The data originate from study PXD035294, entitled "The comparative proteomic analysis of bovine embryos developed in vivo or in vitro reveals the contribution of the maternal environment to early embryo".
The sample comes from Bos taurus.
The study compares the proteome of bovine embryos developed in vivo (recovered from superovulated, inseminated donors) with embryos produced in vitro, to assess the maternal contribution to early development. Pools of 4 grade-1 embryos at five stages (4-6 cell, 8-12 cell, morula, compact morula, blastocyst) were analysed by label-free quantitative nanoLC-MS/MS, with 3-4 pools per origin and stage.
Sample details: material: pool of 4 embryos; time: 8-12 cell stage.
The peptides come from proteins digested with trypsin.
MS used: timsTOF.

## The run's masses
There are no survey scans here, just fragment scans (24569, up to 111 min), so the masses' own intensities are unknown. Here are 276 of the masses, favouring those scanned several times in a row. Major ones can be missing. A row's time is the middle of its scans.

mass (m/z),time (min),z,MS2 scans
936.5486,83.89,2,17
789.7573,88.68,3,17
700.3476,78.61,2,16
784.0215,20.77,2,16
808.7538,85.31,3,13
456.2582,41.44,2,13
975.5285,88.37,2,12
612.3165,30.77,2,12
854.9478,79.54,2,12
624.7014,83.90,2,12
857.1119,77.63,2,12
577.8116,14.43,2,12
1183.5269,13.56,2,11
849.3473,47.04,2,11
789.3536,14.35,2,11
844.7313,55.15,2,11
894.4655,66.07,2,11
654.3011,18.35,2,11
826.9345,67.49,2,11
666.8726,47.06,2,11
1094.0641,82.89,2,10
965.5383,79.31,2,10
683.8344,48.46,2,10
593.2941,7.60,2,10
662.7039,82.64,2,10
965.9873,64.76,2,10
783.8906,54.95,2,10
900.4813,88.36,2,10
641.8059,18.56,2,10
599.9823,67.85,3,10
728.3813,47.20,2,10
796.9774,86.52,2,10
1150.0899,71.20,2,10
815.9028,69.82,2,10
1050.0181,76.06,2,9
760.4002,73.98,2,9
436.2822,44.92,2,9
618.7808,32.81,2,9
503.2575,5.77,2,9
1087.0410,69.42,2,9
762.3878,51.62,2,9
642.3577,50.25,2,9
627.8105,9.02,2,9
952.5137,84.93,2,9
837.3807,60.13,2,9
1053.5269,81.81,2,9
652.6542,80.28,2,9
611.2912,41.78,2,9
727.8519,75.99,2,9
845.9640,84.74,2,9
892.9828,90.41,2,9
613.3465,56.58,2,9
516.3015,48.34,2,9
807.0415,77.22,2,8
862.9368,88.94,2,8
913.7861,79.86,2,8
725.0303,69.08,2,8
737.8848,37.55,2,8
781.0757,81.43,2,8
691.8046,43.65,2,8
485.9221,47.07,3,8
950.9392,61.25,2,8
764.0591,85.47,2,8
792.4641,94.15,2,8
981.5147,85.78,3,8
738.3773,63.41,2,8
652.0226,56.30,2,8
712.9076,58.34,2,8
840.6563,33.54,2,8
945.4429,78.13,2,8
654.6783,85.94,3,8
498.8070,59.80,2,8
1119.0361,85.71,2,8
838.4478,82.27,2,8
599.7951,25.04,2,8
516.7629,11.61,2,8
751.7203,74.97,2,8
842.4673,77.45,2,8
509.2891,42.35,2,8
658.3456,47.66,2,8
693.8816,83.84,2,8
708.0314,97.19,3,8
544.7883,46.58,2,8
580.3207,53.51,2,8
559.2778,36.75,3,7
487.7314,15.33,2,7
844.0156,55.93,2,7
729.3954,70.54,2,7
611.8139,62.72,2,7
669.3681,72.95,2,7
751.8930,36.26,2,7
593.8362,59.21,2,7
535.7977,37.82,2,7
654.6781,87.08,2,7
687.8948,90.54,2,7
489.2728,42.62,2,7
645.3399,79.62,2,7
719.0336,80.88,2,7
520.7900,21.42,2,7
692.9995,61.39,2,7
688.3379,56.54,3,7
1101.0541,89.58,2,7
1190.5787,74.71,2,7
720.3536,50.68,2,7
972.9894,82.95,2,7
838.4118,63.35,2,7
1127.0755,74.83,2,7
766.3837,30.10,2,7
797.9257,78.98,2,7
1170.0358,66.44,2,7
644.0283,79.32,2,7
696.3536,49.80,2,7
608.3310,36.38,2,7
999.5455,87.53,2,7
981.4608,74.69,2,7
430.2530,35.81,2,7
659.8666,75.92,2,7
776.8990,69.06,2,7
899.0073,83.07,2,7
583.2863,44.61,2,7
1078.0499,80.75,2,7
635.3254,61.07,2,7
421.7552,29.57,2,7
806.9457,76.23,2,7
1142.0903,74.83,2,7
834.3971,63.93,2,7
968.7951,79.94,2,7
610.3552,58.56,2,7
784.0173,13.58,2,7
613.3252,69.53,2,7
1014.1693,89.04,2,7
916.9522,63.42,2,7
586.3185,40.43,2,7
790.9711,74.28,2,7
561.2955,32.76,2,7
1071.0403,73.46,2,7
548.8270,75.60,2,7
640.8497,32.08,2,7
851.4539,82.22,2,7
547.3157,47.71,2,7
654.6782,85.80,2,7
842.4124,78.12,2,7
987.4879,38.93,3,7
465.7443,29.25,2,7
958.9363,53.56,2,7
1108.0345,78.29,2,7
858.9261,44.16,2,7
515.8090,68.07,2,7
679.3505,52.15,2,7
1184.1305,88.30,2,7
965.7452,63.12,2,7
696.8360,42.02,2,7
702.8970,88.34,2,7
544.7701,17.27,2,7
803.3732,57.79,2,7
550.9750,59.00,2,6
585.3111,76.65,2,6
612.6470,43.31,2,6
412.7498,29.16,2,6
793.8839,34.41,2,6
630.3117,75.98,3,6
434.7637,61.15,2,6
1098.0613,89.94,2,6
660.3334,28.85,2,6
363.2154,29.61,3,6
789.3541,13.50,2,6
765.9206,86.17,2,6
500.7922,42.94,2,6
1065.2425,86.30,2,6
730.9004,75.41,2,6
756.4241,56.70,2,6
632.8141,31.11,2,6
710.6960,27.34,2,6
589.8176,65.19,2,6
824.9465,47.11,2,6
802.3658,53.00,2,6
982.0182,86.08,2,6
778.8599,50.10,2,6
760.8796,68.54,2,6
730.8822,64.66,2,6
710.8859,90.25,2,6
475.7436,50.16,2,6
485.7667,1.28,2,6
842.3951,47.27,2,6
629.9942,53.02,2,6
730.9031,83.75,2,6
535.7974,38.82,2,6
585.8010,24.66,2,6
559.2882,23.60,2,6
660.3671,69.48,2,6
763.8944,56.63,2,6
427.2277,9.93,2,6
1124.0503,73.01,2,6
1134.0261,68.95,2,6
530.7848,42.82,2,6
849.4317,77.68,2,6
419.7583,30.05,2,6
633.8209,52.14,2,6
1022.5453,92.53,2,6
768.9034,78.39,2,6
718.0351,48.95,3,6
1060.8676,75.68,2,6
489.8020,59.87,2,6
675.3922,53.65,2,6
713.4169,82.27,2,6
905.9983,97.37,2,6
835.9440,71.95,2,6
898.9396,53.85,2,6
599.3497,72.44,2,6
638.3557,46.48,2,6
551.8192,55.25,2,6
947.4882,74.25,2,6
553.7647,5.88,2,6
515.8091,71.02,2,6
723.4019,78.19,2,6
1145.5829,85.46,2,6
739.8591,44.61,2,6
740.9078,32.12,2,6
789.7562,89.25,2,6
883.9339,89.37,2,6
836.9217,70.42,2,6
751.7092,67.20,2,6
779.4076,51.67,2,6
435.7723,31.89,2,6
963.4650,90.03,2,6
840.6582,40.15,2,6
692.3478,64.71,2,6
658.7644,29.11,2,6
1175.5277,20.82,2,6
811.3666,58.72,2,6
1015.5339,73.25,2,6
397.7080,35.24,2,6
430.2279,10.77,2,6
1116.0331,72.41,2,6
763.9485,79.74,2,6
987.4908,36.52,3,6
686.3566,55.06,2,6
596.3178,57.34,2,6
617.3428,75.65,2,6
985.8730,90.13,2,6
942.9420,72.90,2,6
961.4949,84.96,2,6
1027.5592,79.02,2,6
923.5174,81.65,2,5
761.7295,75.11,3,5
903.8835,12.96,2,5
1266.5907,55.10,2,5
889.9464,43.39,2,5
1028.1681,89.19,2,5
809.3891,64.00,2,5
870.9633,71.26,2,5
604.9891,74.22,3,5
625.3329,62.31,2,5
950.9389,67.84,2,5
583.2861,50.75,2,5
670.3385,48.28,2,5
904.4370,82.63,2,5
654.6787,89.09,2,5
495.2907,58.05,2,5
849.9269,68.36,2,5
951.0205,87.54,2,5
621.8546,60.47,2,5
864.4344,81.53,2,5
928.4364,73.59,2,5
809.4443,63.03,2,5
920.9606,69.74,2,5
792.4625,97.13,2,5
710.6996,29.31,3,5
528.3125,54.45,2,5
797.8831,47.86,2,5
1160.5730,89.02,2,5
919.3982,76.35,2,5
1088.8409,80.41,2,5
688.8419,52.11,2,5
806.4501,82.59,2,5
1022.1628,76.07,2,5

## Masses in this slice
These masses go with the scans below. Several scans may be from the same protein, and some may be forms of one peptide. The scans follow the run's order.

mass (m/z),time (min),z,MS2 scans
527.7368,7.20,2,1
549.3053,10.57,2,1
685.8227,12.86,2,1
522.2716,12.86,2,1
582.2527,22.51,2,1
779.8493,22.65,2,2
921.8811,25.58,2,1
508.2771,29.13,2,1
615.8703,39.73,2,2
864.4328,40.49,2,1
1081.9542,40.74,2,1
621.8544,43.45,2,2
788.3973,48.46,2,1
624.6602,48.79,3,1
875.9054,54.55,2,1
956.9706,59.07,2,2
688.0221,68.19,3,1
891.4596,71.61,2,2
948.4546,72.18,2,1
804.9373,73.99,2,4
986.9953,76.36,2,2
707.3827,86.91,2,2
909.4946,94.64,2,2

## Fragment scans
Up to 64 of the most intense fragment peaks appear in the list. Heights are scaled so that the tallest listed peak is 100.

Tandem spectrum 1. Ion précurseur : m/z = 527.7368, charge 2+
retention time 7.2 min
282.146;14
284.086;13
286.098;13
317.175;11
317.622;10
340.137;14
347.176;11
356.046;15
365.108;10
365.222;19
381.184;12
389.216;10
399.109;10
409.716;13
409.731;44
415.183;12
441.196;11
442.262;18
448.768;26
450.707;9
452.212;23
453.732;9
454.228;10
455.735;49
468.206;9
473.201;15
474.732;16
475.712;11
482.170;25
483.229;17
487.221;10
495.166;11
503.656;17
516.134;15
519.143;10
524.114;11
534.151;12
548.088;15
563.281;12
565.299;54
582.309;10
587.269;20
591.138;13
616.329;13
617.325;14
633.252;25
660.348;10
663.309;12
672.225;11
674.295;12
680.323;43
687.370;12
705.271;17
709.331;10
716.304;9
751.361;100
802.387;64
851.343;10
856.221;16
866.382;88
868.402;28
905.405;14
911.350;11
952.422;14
Likeliest peptide: STDADLAM(+15.99)SK (0.99)
Peak assignments: b3-H2O = 286.098, y3 = 381.184, internal DADL = 415.183, y4 = 452.212, y9-NH3^2+ = 475.712, y5 = 565.299, y6-CH4SO = 616.329, y6-NH3 = 663.309, b7 = 674.295, y6 = 680.323, y7 = 751.361, y8-CH4SO = 802.387, y8 = 866.382

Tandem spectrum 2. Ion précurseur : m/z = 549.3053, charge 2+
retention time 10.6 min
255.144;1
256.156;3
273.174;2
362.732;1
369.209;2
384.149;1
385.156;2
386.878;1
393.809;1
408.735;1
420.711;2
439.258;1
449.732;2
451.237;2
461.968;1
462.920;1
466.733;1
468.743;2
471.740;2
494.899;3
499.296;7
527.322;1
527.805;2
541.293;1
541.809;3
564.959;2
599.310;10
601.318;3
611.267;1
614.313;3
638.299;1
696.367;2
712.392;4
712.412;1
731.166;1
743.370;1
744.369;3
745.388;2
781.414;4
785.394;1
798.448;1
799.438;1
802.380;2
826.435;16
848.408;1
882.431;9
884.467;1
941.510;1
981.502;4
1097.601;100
Likeliest peptide: VVREDLNPR (0.99)
Peak assignments: y2-NH3 = 255.144, y4 = 499.296, b5 = 599.310, b6 = 712.392, y6 = 743.370, b7 = 826.435, y7-NH3 = 882.431, y8-NH3 = 981.502, parent = 1097.601

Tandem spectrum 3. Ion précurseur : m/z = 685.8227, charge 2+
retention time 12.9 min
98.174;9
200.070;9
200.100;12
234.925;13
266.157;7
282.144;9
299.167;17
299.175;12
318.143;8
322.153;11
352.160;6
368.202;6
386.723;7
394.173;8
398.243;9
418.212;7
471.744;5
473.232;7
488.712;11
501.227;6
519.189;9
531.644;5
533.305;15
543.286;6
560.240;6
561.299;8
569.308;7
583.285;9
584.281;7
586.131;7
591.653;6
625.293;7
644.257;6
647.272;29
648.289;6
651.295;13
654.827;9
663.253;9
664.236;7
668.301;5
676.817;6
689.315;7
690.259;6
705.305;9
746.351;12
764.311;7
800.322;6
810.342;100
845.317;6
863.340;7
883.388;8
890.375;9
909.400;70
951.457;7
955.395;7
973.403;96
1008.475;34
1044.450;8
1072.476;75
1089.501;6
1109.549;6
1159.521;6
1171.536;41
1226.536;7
Likeliest peptide: AQVVYYSEM(+15.99)HK (0.99)
Peak assignments: b2 = 200.100, y2-H2O = 266.157, b3-NH3 = 282.144, b3 = 299.175, b4 = 398.243, a5 = 533.305, b5-H2O = 543.286, y4 = 560.240, b5 = 561.299, y5 = 647.272, parent-H2O^2+ = 676.817, y6 = 810.342, y7-CH4SO = 909.400, y7-H2O = 955.395, y7 = 973.403, y8-CH4SO = 1008.475, y8 = 1072.476, y9 = 1171.536

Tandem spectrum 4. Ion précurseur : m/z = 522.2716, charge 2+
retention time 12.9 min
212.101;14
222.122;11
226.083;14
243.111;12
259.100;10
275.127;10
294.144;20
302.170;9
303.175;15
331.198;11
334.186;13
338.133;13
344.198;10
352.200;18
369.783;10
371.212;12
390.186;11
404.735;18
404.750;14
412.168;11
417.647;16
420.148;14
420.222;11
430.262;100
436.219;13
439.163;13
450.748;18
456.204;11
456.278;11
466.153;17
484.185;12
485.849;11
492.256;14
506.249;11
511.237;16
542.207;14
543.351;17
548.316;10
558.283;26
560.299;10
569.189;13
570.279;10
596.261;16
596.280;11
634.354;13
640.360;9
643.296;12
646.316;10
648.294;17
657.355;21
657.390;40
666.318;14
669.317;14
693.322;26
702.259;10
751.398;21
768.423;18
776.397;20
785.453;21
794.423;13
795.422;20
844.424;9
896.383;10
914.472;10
Likeliest peptide: EEQNIPVSK (0.98)
Peak assignments: y4 = 430.262, y5 = 543.351, b5-H2O = 596.261, y6-NH3 = 640.360, y6 = 657.390, b6-H2O = 693.322, y7-NH3 = 768.423, y7 = 785.453

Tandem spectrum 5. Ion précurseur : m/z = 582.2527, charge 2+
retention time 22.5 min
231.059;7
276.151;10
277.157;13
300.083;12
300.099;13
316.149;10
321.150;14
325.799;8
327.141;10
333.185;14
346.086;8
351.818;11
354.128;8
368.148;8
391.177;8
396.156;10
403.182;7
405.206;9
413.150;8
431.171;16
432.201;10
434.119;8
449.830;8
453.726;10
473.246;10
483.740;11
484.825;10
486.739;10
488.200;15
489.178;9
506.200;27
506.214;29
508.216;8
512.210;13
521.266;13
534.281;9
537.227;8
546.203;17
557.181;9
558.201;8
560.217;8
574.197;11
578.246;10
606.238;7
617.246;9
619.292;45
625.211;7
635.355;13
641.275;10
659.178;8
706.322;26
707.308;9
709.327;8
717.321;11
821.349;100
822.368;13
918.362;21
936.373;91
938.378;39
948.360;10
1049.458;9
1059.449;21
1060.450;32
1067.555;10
Likeliest peptide: NLDDSIDDEK (0.99)
Peak assignments: y2 = 276.151, internal DSI = 316.149, y3 = 391.177, y4-H2O = 488.200, y4-NH3 = 489.178, y4 = 506.214, y5 = 619.292, b6-NH3 = 641.275, y6 = 706.322, y7 = 821.349, y8-H2O = 918.362, y8 = 936.373, y9 = 1049.458

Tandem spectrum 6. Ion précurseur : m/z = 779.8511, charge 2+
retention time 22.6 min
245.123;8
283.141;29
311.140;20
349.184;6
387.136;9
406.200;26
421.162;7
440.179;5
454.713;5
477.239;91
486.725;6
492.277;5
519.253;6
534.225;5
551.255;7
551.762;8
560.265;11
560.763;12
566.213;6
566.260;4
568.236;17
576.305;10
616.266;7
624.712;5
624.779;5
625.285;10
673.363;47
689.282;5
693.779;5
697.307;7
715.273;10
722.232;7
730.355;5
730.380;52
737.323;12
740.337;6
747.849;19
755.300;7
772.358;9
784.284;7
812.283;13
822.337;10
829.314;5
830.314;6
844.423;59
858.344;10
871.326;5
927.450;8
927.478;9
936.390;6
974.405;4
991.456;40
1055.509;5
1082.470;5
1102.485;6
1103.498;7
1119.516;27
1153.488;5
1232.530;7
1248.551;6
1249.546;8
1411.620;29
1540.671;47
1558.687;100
Likeliest peptide: FYEQM(+15.99)NGPVAGSSR (0.99)
Peak assignments: y2-NH3 = 245.123, a2 = 283.141, b2 = 311.140, y3 = 349.184, y4 = 406.200, b3 = 440.179, y5 = 477.239, y11-H2O^2+ = 551.255, y11^2+ = 560.265, y11^2+ iso1 = 560.763, b4 = 568.236, y6 = 576.305, y12-NH3^2+ = 616.266, y12^2+ = 624.779, y7 = 673.363, y13-H2O^2+ = 697.307, b5 = 715.273, y8 = 730.380, parent-CH4SO^2+ = 747.849, b6-NH3 = 812.283, b7-CH4SO = 822.337, b6 = 829.314, y9 = 844.423, y10 = 991.456, b9 = 1082.470, y11-NH3 = 1102.485, y11-NH3 iso1 = 1103.498, y11 = 1119.516, b10 = 1153.488, y12 = 1248.551, y12 iso1 = 1249.546, y13 = 1411.620, parent = 1558.687

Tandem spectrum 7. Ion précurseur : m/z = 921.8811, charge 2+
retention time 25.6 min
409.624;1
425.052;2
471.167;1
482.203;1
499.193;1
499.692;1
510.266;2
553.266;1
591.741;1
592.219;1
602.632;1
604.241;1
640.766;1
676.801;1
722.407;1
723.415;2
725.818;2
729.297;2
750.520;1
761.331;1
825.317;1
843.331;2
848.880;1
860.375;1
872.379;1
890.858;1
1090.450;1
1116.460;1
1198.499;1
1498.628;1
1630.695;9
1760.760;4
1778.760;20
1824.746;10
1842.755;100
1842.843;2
Likeliest peptide: EQSHVM(+15.99)DVM(+15.99)EDSFTR (0.90)
Peak assignments: b4 = 482.203, y4 = 510.266, b7-H2O = 825.317, b7 = 843.331, y10-CH4SO = 1198.499, y12 = 1498.628, parent = 1842.755

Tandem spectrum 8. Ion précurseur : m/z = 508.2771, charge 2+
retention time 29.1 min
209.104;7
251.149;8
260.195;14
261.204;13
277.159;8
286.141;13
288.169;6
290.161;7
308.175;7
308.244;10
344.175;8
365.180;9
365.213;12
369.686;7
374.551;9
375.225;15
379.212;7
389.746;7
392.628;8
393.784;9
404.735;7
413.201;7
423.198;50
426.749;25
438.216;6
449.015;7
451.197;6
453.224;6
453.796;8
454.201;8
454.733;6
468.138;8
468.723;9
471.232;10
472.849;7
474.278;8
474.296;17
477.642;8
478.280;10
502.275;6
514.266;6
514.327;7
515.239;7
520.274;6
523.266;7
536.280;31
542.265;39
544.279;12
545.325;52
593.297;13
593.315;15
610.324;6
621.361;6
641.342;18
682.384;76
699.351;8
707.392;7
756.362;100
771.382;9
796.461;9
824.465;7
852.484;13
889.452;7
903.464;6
Likeliest peptide: YGIHAVDLK (0.99)
Peak assignments: internal HA = 209.104, internal IH = 251.149, y2 = 260.195, y3 = 375.225, internal HAVD = 423.198, y8^2+ = 426.749, b4-H2O = 453.224, b4 = 471.232, y4 = 474.296, b5 = 542.265, y5 = 545.325, b6 = 641.342, y6 = 682.384, b7 = 756.362, y8 = 852.484

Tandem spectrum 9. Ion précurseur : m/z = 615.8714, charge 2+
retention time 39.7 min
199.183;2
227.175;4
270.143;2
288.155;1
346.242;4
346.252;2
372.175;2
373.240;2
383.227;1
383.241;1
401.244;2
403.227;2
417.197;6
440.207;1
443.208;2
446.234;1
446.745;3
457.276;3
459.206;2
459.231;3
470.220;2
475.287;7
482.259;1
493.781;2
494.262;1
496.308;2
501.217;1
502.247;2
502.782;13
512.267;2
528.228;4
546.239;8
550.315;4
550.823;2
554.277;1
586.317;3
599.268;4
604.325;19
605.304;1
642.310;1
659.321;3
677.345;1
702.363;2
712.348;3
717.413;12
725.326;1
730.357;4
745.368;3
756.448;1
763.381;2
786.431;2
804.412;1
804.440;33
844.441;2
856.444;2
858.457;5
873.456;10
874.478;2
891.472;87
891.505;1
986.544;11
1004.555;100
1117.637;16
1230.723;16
Likeliest peptide: LLLSSLEEAKK (0.99)
Peak assignments: a2 = 199.183, b2 = 227.175, internal LSS-H2O = 270.143, internal LSS = 288.155, y3 = 346.242, internal LEE = 372.175, internal SSLE = 417.197, internal LEEA = 443.208, y8^2+ = 446.234, y4-H2O = 457.276, internal SLEE = 459.206, y4 = 475.287, y9-H2O^2+ = 493.781, y9-NH3^2+ = 494.262, b5-H2O = 496.308, y9^2+ = 502.782, y10-H2O^2+ = 550.315, y5-H2O = 586.317, y5 = 604.325, y6 = 717.413, b7 = 756.448, y7-H2O = 786.431, y7 = 804.440, y8-H2O = 873.456, y8 = 891.472, y9-H2O = 986.544, y9 = 1004.555, y10 = 1117.637, parent = 1230.723

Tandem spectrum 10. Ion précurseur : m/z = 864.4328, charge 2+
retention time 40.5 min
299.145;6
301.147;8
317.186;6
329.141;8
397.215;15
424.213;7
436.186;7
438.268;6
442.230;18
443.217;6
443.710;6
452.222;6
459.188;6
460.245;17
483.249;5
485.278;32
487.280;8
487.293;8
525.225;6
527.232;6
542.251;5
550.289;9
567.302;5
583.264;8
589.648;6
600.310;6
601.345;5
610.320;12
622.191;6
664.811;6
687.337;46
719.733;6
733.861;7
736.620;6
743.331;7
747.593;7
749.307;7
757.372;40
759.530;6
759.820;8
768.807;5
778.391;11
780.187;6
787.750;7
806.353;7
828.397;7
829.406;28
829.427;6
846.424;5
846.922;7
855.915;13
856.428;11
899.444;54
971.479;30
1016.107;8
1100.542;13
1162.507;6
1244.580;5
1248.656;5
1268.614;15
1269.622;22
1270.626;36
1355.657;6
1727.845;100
Likeliest peptide: TALSSPAEAAAASDPAAAR (0.99)
Peak assignments: b5-H2O = 442.230, b5 = 460.245, y5 = 485.278, y12-NH3^2+ = 542.251, y6 = 600.310, b7-H2O = 610.320, y7 = 687.337, b8 = 757.372, y17^2+ = 778.391, b9 = 828.397, y9 = 829.427, parent-NH3^2+ = 855.915, b10 = 899.444, y11 = 971.479, y12 = 1100.542, y14 = 1268.614, y14 iso1 = 1269.622, y15 = 1355.657, parent = 1727.845

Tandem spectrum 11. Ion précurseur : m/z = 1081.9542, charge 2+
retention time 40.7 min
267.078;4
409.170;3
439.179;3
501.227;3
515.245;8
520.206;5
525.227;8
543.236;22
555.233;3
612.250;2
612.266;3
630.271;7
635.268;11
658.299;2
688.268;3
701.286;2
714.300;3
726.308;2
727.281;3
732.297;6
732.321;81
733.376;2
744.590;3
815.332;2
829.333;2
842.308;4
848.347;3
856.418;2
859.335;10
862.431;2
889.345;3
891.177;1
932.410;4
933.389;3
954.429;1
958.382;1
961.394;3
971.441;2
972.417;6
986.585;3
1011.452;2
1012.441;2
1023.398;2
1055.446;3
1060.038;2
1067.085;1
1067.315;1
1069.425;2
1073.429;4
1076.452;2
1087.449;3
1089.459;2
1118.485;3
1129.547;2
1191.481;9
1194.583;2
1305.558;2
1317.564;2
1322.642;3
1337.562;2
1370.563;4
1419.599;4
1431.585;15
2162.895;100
Likeliest peptide: DGQELSNDLDTQDPPEDM(+15.99)K (0.99)
Peak assignments: y3 = 409.170, internal DPPE = 439.179, a5 = 515.245, y4-H2O = 520.206, b5-H2O = 525.227, b5 = 543.236, b6-H2O = 612.266, b6 = 630.271, y5 = 635.268, y12-H2O^2+ = 701.286, y6-H2O = 714.300, b7-H2O = 726.308, b7-NH3 = 727.281, y6 = 732.321, y7-H2O = 829.333, b8-NH3 = 842.308, b8 = 859.335, y8-NH3 = 958.382, b9 = 972.417, b10-H2O = 1069.425, parent-NH3^2+ = 1073.429, y9 = 1076.452, b10 = 1087.449, y10 = 1191.481, y12 = 1419.599, b13 = 1431.585, parent = 2162.895

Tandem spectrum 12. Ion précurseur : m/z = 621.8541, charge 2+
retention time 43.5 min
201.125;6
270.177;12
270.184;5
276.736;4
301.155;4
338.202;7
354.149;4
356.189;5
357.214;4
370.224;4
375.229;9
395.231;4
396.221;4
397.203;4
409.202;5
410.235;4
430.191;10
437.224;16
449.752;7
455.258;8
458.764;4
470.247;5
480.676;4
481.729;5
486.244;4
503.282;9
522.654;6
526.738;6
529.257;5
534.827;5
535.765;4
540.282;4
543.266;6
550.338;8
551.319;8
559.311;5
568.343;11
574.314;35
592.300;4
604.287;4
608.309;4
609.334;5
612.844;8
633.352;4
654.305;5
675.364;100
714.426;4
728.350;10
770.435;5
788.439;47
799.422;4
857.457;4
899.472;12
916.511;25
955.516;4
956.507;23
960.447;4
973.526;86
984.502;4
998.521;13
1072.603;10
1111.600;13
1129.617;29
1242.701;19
Likeliest peptide: LGVGQLTAQEVK (0.99)
Peak assignments: b3 = 270.184, y3-H2O = 357.214, y3 = 375.229, internal TAQE = 430.191, y8-H2O^2+ = 449.752, b5 = 455.258, y8^2+ = 458.764, y4 = 503.282, b6-H2O = 550.338, b6-NH3 = 551.319, b6 = 568.343, y5 = 574.314, parent-H2O^2+ = 612.844, y6 = 675.364, y7-H2O = 770.435, y7 = 788.439, y8-NH3 = 899.472, y8 = 916.511, y9-H2O = 955.516, y9-NH3 = 956.507, y9 = 973.526, y10 = 1072.603, y11-H2O = 1111.600, y11 = 1129.617, parent = 1242.701

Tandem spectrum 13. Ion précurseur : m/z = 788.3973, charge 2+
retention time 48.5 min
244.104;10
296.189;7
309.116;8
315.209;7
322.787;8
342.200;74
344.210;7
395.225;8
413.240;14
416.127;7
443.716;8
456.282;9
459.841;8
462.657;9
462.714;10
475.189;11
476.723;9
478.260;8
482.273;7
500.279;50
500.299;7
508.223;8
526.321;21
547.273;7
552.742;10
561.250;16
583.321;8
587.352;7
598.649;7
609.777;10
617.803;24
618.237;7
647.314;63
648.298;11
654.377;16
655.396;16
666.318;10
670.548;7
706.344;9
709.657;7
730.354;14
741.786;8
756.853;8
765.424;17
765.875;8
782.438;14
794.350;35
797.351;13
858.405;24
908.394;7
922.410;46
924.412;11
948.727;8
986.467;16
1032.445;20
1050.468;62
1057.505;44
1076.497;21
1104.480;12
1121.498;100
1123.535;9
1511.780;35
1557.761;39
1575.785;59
Likeliest peptide: LDLIAQQM(+15.99)M(+15.99)PEVR (0.99)
Peak assignments: b3 = 342.200, internal DLIA = 413.240, y4-H2O = 482.273, y4 = 500.279, b5 = 526.321, y9-NH3^2+ = 552.742, y9^2+ = 561.250, y5-CH4SO = 583.321, y10^2+ = 617.803, y5 = 647.314, b6 = 654.377, y6-CH4SO = 730.354, b7 = 782.438, y6 = 794.350, y7-CH4SO = 858.405, y7 = 922.410, y8-CH4SO = 986.467, y8-H2O = 1032.445, y8 = 1050.468, y9-CH4SO = 1057.505, b9 = 1076.497, y9-NH3 = 1104.480, y9 = 1121.498, parent = 1575.785

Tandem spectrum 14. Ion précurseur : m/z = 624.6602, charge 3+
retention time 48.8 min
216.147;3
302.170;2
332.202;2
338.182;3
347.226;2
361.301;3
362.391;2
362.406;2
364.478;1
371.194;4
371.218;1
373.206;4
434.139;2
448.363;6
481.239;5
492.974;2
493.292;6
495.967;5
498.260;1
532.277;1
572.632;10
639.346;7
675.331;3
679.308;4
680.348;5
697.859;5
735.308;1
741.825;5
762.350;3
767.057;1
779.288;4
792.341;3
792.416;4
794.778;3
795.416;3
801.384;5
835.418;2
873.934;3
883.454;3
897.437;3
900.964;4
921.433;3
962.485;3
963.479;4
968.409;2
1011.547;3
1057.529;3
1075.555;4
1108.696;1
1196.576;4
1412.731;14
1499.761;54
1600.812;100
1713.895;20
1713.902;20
Likeliest peptide: ASITSSLHIQETEQSLK (0.99)
Peak assignments: internal SIT = 302.170, internal SLH = 338.182, y3 = 347.226, b4 = 373.206, y12-H2O^2+ = 697.859, y16^2+ = 900.964, y9 = 1075.555, y12 = 1412.731, y13 = 1499.761, y14 = 1600.812, y15 = 1713.902

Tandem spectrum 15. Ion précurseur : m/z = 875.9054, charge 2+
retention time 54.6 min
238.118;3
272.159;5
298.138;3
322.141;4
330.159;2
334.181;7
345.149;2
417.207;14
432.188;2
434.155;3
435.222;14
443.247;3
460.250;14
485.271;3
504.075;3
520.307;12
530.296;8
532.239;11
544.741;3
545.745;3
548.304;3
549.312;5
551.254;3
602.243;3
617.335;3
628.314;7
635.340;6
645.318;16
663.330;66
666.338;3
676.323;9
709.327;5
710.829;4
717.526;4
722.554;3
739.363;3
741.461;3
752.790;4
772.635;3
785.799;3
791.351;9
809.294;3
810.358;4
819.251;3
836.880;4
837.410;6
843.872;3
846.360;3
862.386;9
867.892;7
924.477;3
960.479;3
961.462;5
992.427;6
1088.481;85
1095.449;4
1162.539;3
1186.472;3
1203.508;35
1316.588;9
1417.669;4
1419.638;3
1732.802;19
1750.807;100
Likeliest peptide: YGLTLDPEADSETPSR (0.99)
Peak assignments: internal GLT = 272.159, internal PEA = 298.138, b3 = 334.181, b4-H2O = 417.207, b4 = 435.222, internal LTLD = 443.247, y4 = 460.250, a5 = 520.307, b5-H2O = 530.296, y10^2+ = 544.741, b5 = 548.304, a6 = 635.340, b6-H2O = 645.318, b6 = 663.330, y6 = 676.323, y13^2+ = 709.327, y7 = 791.351, y8 = 862.386, b9 = 960.479, y10 = 1088.481, b11 = 1162.539, y11-NH3 = 1186.472, y11 = 1203.508, y12 = 1316.588, parent = 1750.807

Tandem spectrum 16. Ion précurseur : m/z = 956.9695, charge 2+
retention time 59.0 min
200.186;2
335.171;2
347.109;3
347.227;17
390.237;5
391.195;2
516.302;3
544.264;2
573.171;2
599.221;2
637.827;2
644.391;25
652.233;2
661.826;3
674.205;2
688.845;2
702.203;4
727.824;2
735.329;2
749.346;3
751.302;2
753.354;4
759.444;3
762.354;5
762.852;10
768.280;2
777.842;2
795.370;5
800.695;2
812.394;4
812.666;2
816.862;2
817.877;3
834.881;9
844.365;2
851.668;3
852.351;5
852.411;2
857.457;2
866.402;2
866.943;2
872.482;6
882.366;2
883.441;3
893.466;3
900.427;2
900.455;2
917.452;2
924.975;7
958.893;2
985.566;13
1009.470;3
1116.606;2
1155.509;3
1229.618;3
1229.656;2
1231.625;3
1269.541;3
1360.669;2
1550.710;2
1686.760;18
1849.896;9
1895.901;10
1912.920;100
Likeliest peptide: ILYM(+15.99)M(+15.99)DEINNPSLTVK (0.99)
Peak assignments: y3 = 347.227, b3 = 390.237, y6 = 644.391, y12^2+ = 688.845, y13-H2O^2+ = 753.354, y13^2+ = 762.354, y14-H2O^2+ = 834.881, y8 = 872.482, y15^2+ = 900.427, parent-CH4SO^2+ = 924.975, y9 = 985.566, b9 = 1155.509, b10 = 1269.541, y14 = 1686.760, parent = 1912.920

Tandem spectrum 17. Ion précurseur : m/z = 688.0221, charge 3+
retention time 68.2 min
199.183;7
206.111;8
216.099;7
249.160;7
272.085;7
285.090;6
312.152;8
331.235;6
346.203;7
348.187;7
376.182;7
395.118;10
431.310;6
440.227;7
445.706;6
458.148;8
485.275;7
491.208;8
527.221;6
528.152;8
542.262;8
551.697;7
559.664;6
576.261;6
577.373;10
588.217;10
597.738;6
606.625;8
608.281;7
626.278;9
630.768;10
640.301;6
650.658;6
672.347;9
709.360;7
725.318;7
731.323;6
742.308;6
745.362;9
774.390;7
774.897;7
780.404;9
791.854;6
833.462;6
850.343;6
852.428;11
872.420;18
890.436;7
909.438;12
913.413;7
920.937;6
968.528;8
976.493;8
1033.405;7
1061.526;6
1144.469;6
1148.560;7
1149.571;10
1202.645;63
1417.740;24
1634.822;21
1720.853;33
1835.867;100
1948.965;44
Likeliest peptide: ILDSSEGSAPHYEVFVALK (0.90)
Peak assignments: a2 = 199.183, internal GSA = 216.099, y3 = 331.235, internal PHYE = 527.221, y5 = 577.373, y12-NH3^2+ = 672.347, y16-NH3^2+ = 852.428, y17-H2O^2+ = 909.438, y8 = 968.528, y10 = 1202.645, y13 = 1417.740, y16 = 1720.853, y17 = 1835.867, y18 = 1948.965

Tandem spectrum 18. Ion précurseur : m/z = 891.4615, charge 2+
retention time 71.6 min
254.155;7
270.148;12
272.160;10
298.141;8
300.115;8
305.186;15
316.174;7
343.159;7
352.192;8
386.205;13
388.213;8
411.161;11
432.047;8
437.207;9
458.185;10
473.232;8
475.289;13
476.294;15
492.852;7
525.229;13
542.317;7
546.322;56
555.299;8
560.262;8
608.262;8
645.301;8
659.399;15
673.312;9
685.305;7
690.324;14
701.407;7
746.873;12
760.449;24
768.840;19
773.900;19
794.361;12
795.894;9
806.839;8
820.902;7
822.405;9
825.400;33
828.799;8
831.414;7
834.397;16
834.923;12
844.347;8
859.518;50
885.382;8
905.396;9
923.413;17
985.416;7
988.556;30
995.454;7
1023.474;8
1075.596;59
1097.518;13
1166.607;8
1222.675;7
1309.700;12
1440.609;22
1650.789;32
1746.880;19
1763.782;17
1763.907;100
Likeliest peptide: LSANSSFSEVTLAGLASK (0.99)
Peak assignments: b3-H2O = 254.155, b3 = 272.160, y3 = 305.186, b4 = 386.205, b5 = 473.232, y5 = 475.289, y6 = 546.322, b6 = 560.262, y7 = 659.399, y15-H2O^2+ = 746.873, y8 = 760.449, b8 = 794.361, y17^2+ = 834.923, y9 = 859.518, b9-H2O = 905.396, b9 = 923.413, y10 = 988.556, y11 = 1075.596, y12 = 1222.675, y13 = 1309.700

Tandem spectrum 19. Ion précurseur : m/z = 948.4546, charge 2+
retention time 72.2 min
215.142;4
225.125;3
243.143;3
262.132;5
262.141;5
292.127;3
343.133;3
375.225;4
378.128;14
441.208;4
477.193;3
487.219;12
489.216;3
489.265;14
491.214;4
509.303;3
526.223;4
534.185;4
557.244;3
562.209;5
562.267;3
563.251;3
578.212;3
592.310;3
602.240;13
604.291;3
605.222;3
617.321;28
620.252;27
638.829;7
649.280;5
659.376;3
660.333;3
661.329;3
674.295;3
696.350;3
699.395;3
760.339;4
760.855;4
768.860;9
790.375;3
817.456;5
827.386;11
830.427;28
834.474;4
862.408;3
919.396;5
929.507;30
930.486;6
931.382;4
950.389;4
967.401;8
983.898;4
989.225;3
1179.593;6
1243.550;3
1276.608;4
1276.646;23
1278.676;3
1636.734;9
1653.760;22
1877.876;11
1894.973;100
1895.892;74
Likeliest peptide: ELFDDPSYVNVQNLDK (0.99)
Peak assignments: a2 = 215.142, b2-H2O = 225.125, y2 = 262.141, y3 = 375.225, internal FDD = 378.128, b4-H2O = 487.219, y4 = 489.265, internal LFDD = 491.214, b5-H2O = 602.240, y5 = 617.321, b5 = 620.252, y11^2+ = 638.829, internal PSYVNV = 660.333, y12^2+ = 696.350, y14^2+ = 827.386, y7 = 830.427, y8 = 929.507, b8 = 967.401, y10 = 1179.593, y11 = 1276.646, y14-NH3 = 1636.734, y14 = 1653.760, parent = 1895.892

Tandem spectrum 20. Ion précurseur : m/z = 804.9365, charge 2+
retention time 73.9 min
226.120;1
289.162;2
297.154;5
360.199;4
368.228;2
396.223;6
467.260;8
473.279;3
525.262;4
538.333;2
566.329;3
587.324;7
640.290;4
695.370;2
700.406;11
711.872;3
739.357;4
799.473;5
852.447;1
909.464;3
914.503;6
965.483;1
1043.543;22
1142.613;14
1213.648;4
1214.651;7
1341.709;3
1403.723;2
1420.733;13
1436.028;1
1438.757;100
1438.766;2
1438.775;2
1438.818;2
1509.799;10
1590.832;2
Likeliest peptide: VAPQAVEDVLNIANR (0.99)
Peak assignments: internal PQ = 226.120, y2 = 289.162, internal APQ = 297.154, y3 = 360.199, a4 = 368.228, b4 = 396.223, b5 = 467.260, y4 = 473.279, internal PQAVE = 525.262, a6 = 538.333, b6 = 566.329, y5 = 587.324, internal PQAVED = 640.290, b7 = 695.370, y6 = 700.406, y7 = 799.473, b9 = 909.464, y8 = 914.503, y9 = 1043.543, y10 = 1142.613, y11 = 1213.648, y12 = 1341.709, y13 = 1438.766, y14 = 1509.799

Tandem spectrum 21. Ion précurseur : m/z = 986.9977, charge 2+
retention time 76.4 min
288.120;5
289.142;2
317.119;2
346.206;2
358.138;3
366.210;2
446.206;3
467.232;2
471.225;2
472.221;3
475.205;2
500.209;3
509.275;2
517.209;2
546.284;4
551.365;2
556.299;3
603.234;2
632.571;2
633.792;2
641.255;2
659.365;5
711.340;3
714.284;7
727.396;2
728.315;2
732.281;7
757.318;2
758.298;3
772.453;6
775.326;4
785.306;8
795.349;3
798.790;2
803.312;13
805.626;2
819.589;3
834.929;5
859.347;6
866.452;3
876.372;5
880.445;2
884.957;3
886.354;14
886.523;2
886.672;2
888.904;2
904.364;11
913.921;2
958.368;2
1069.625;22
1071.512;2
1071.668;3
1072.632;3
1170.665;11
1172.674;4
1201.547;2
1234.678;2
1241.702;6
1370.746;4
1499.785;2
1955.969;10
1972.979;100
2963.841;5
Likeliest peptide: EGTWEEATPTVLLAEAQK (0.99)
Peak assignments: b3 = 288.120, y3 = 346.206, y5 = 546.284, b5 = 603.234, y6 = 659.365, b6 = 732.281, y7 = 772.453, a7 = 775.326, b7-H2O = 785.306, b7 = 803.312, y15-NH3^2+ = 834.929, a8 = 876.372, y16-H2O^2+ = 884.957, b8-H2O = 886.354, b8 = 904.364, y10 = 1069.625, y11 = 1170.665, b11 = 1201.547, y12 = 1241.702, y13 = 1370.746, y14 = 1499.785, parent = 1972.979

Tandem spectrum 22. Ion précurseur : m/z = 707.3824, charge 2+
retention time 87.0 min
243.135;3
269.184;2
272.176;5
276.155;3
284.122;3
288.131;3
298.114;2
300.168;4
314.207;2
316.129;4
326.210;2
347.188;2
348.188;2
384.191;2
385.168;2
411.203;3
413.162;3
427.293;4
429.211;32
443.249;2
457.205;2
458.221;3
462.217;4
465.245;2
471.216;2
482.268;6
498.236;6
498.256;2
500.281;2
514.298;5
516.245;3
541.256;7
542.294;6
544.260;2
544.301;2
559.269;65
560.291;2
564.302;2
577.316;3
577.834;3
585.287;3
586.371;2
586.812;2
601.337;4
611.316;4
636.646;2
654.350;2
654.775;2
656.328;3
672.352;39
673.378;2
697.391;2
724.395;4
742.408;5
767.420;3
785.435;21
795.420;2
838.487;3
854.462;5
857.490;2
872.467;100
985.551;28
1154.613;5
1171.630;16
Likeliest peptide: LEWLSLLPDAEK (0.99)
Peak assignments: b2 = 243.135, internal WL-CO = 272.176, y2 = 276.155, internal PDA = 284.122, internal EW-CO = 288.131, internal WL = 300.168, internal LSL = 314.207, internal EW = 316.129, y3 = 347.188, b3-H2O = 411.203, internal PDAE = 413.162, b3 = 429.211, y4 = 462.217, internal WLSL = 500.281, a4 = 514.298, internal EWLS = 516.245, y5-H2O = 541.256, b4 = 542.294, y5 = 559.269, y10-H2O^2+ = 577.316, b5-H2O = 611.316, y6 = 672.352, b6-H2O = 724.395, b6 = 742.408, y7-H2O = 767.420, y7 = 785.435, y8-H2O = 854.462, y8 = 872.467, y9 = 985.551, y10-NH3 = 1154.613, y10 = 1171.630

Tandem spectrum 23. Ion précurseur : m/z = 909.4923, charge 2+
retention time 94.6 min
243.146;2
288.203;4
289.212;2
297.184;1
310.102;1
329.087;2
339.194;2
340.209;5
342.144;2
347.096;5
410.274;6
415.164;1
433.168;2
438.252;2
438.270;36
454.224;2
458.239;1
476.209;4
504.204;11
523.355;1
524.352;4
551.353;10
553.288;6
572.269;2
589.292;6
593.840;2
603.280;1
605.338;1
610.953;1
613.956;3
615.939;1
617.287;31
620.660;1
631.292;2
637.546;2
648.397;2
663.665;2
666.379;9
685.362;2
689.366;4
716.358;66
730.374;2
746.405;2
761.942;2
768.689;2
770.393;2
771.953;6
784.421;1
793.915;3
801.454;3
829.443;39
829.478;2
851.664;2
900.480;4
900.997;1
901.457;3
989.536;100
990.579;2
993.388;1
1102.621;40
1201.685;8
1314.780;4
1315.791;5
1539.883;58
Likeliest peptide: YDPGALVIPFSGALELR (0.90)
Peak assignments: y2 = 288.203, b4-H2O = 415.164, b4 = 433.168, internal PGALV = 438.270, a5 = 476.209, b5 = 504.204, internal PGALVI = 551.353, a6 = 589.292, b6 = 617.287, b7 = 716.358, y15-NH3^2+ = 761.942, b8 = 829.443, parent-H2O^2+ = 900.480, y9 = 989.536, y10 = 1102.621, y11 = 1201.685, y12 = 1314.780, y12 iso1 = 1315.791, y15 = 1539.883

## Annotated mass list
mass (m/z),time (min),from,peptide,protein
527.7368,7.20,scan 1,STDADLAM(+15.99)SK,BIN3
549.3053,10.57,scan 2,VVREDLNPR,ESYT1
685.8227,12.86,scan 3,AQVVYYSEM(+15.99)HK,BIN3
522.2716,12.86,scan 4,EEQNIPVSK,OVCH1
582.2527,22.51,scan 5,NLDDSIDDEK,PABPC1L
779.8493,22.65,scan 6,FYEQM(+15.99)NGPVAGSSR,EEF1D
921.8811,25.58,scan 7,EQSHVM(+15.99)DVM(+15.99)EDSFTR,CLU
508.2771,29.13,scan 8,YGIHAVDLK,OVCH1
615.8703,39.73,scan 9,LLLSSLEEAKK,CLU
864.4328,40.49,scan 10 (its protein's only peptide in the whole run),TALSSPAEAAAASDPAAAR,NAA30 (rests on one peptide)
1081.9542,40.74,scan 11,DGQELSNDLDTQDPPEDM(+15.99)K,SHFL
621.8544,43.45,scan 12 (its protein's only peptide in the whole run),LGVGQLTAQEVK,LETMD1 (rests on one peptide)
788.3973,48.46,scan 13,LDLIAQQM(+15.99)M(+15.99)PEVR,ATP6V1E1
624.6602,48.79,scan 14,ASITSSLHIQETEQSLK,SVIL
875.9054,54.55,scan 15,YGLTLDPEADSETPSR,SVIL
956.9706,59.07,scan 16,ILYM(+15.99)M(+15.99)DEINNPSLTVK,MT-CO2
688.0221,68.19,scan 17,ILDSSEGSAPHYEVFVALK,D11LGP1
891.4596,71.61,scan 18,LSANSSFSEVTLAGLASK,SVIL
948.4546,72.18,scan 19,ELFDDPSYVNVQNLDK,SHC1
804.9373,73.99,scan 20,VAPQAVEDVLNIANR,NADK2
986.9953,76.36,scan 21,EGTWEEATPTVLLAEAQK,D11LGP1
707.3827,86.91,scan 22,LEWLSLLPDAEK,ESYT1
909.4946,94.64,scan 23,YDPGALVIPFSGALELR,OLA1

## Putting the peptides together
- Scans 1 and 3: 2 peptides of Bridging integrator 3 (BIN3, Q08DY1). These scans cover residues 48-57 and 204-214 of its 253 residues.
- Scans 2 and 22: 2 peptides of Extended synaptotagmin-1 (ESYT1, A0JN43). These scans cover residues 450-461 and 694-702 of its 1106 residues.
- Scans 4 and 8: 2 peptides of Granzyme M (OVCH1, F1N5F0). These scans cover residues 37-45 and 127-135 of its 1315 residues.
- Scans 7 and 9: 2 peptides of Clusterin (CLU, P17697). These scans cover residues 63-73 and 162-176 of its 439 residues.
- Scans 14, 15 and 18: 3 peptides of Supervillin (SVIL, O46385). These scans cover residues 120-135, 1134-1150 and 1378-1395 of its 2194 residues.
- Scans 17 and 21: 2 peptides of LGP1 homolog (D11LGP1, Q0V7N5). These scans cover residues 327-344 and 427-445 of its 529 residues.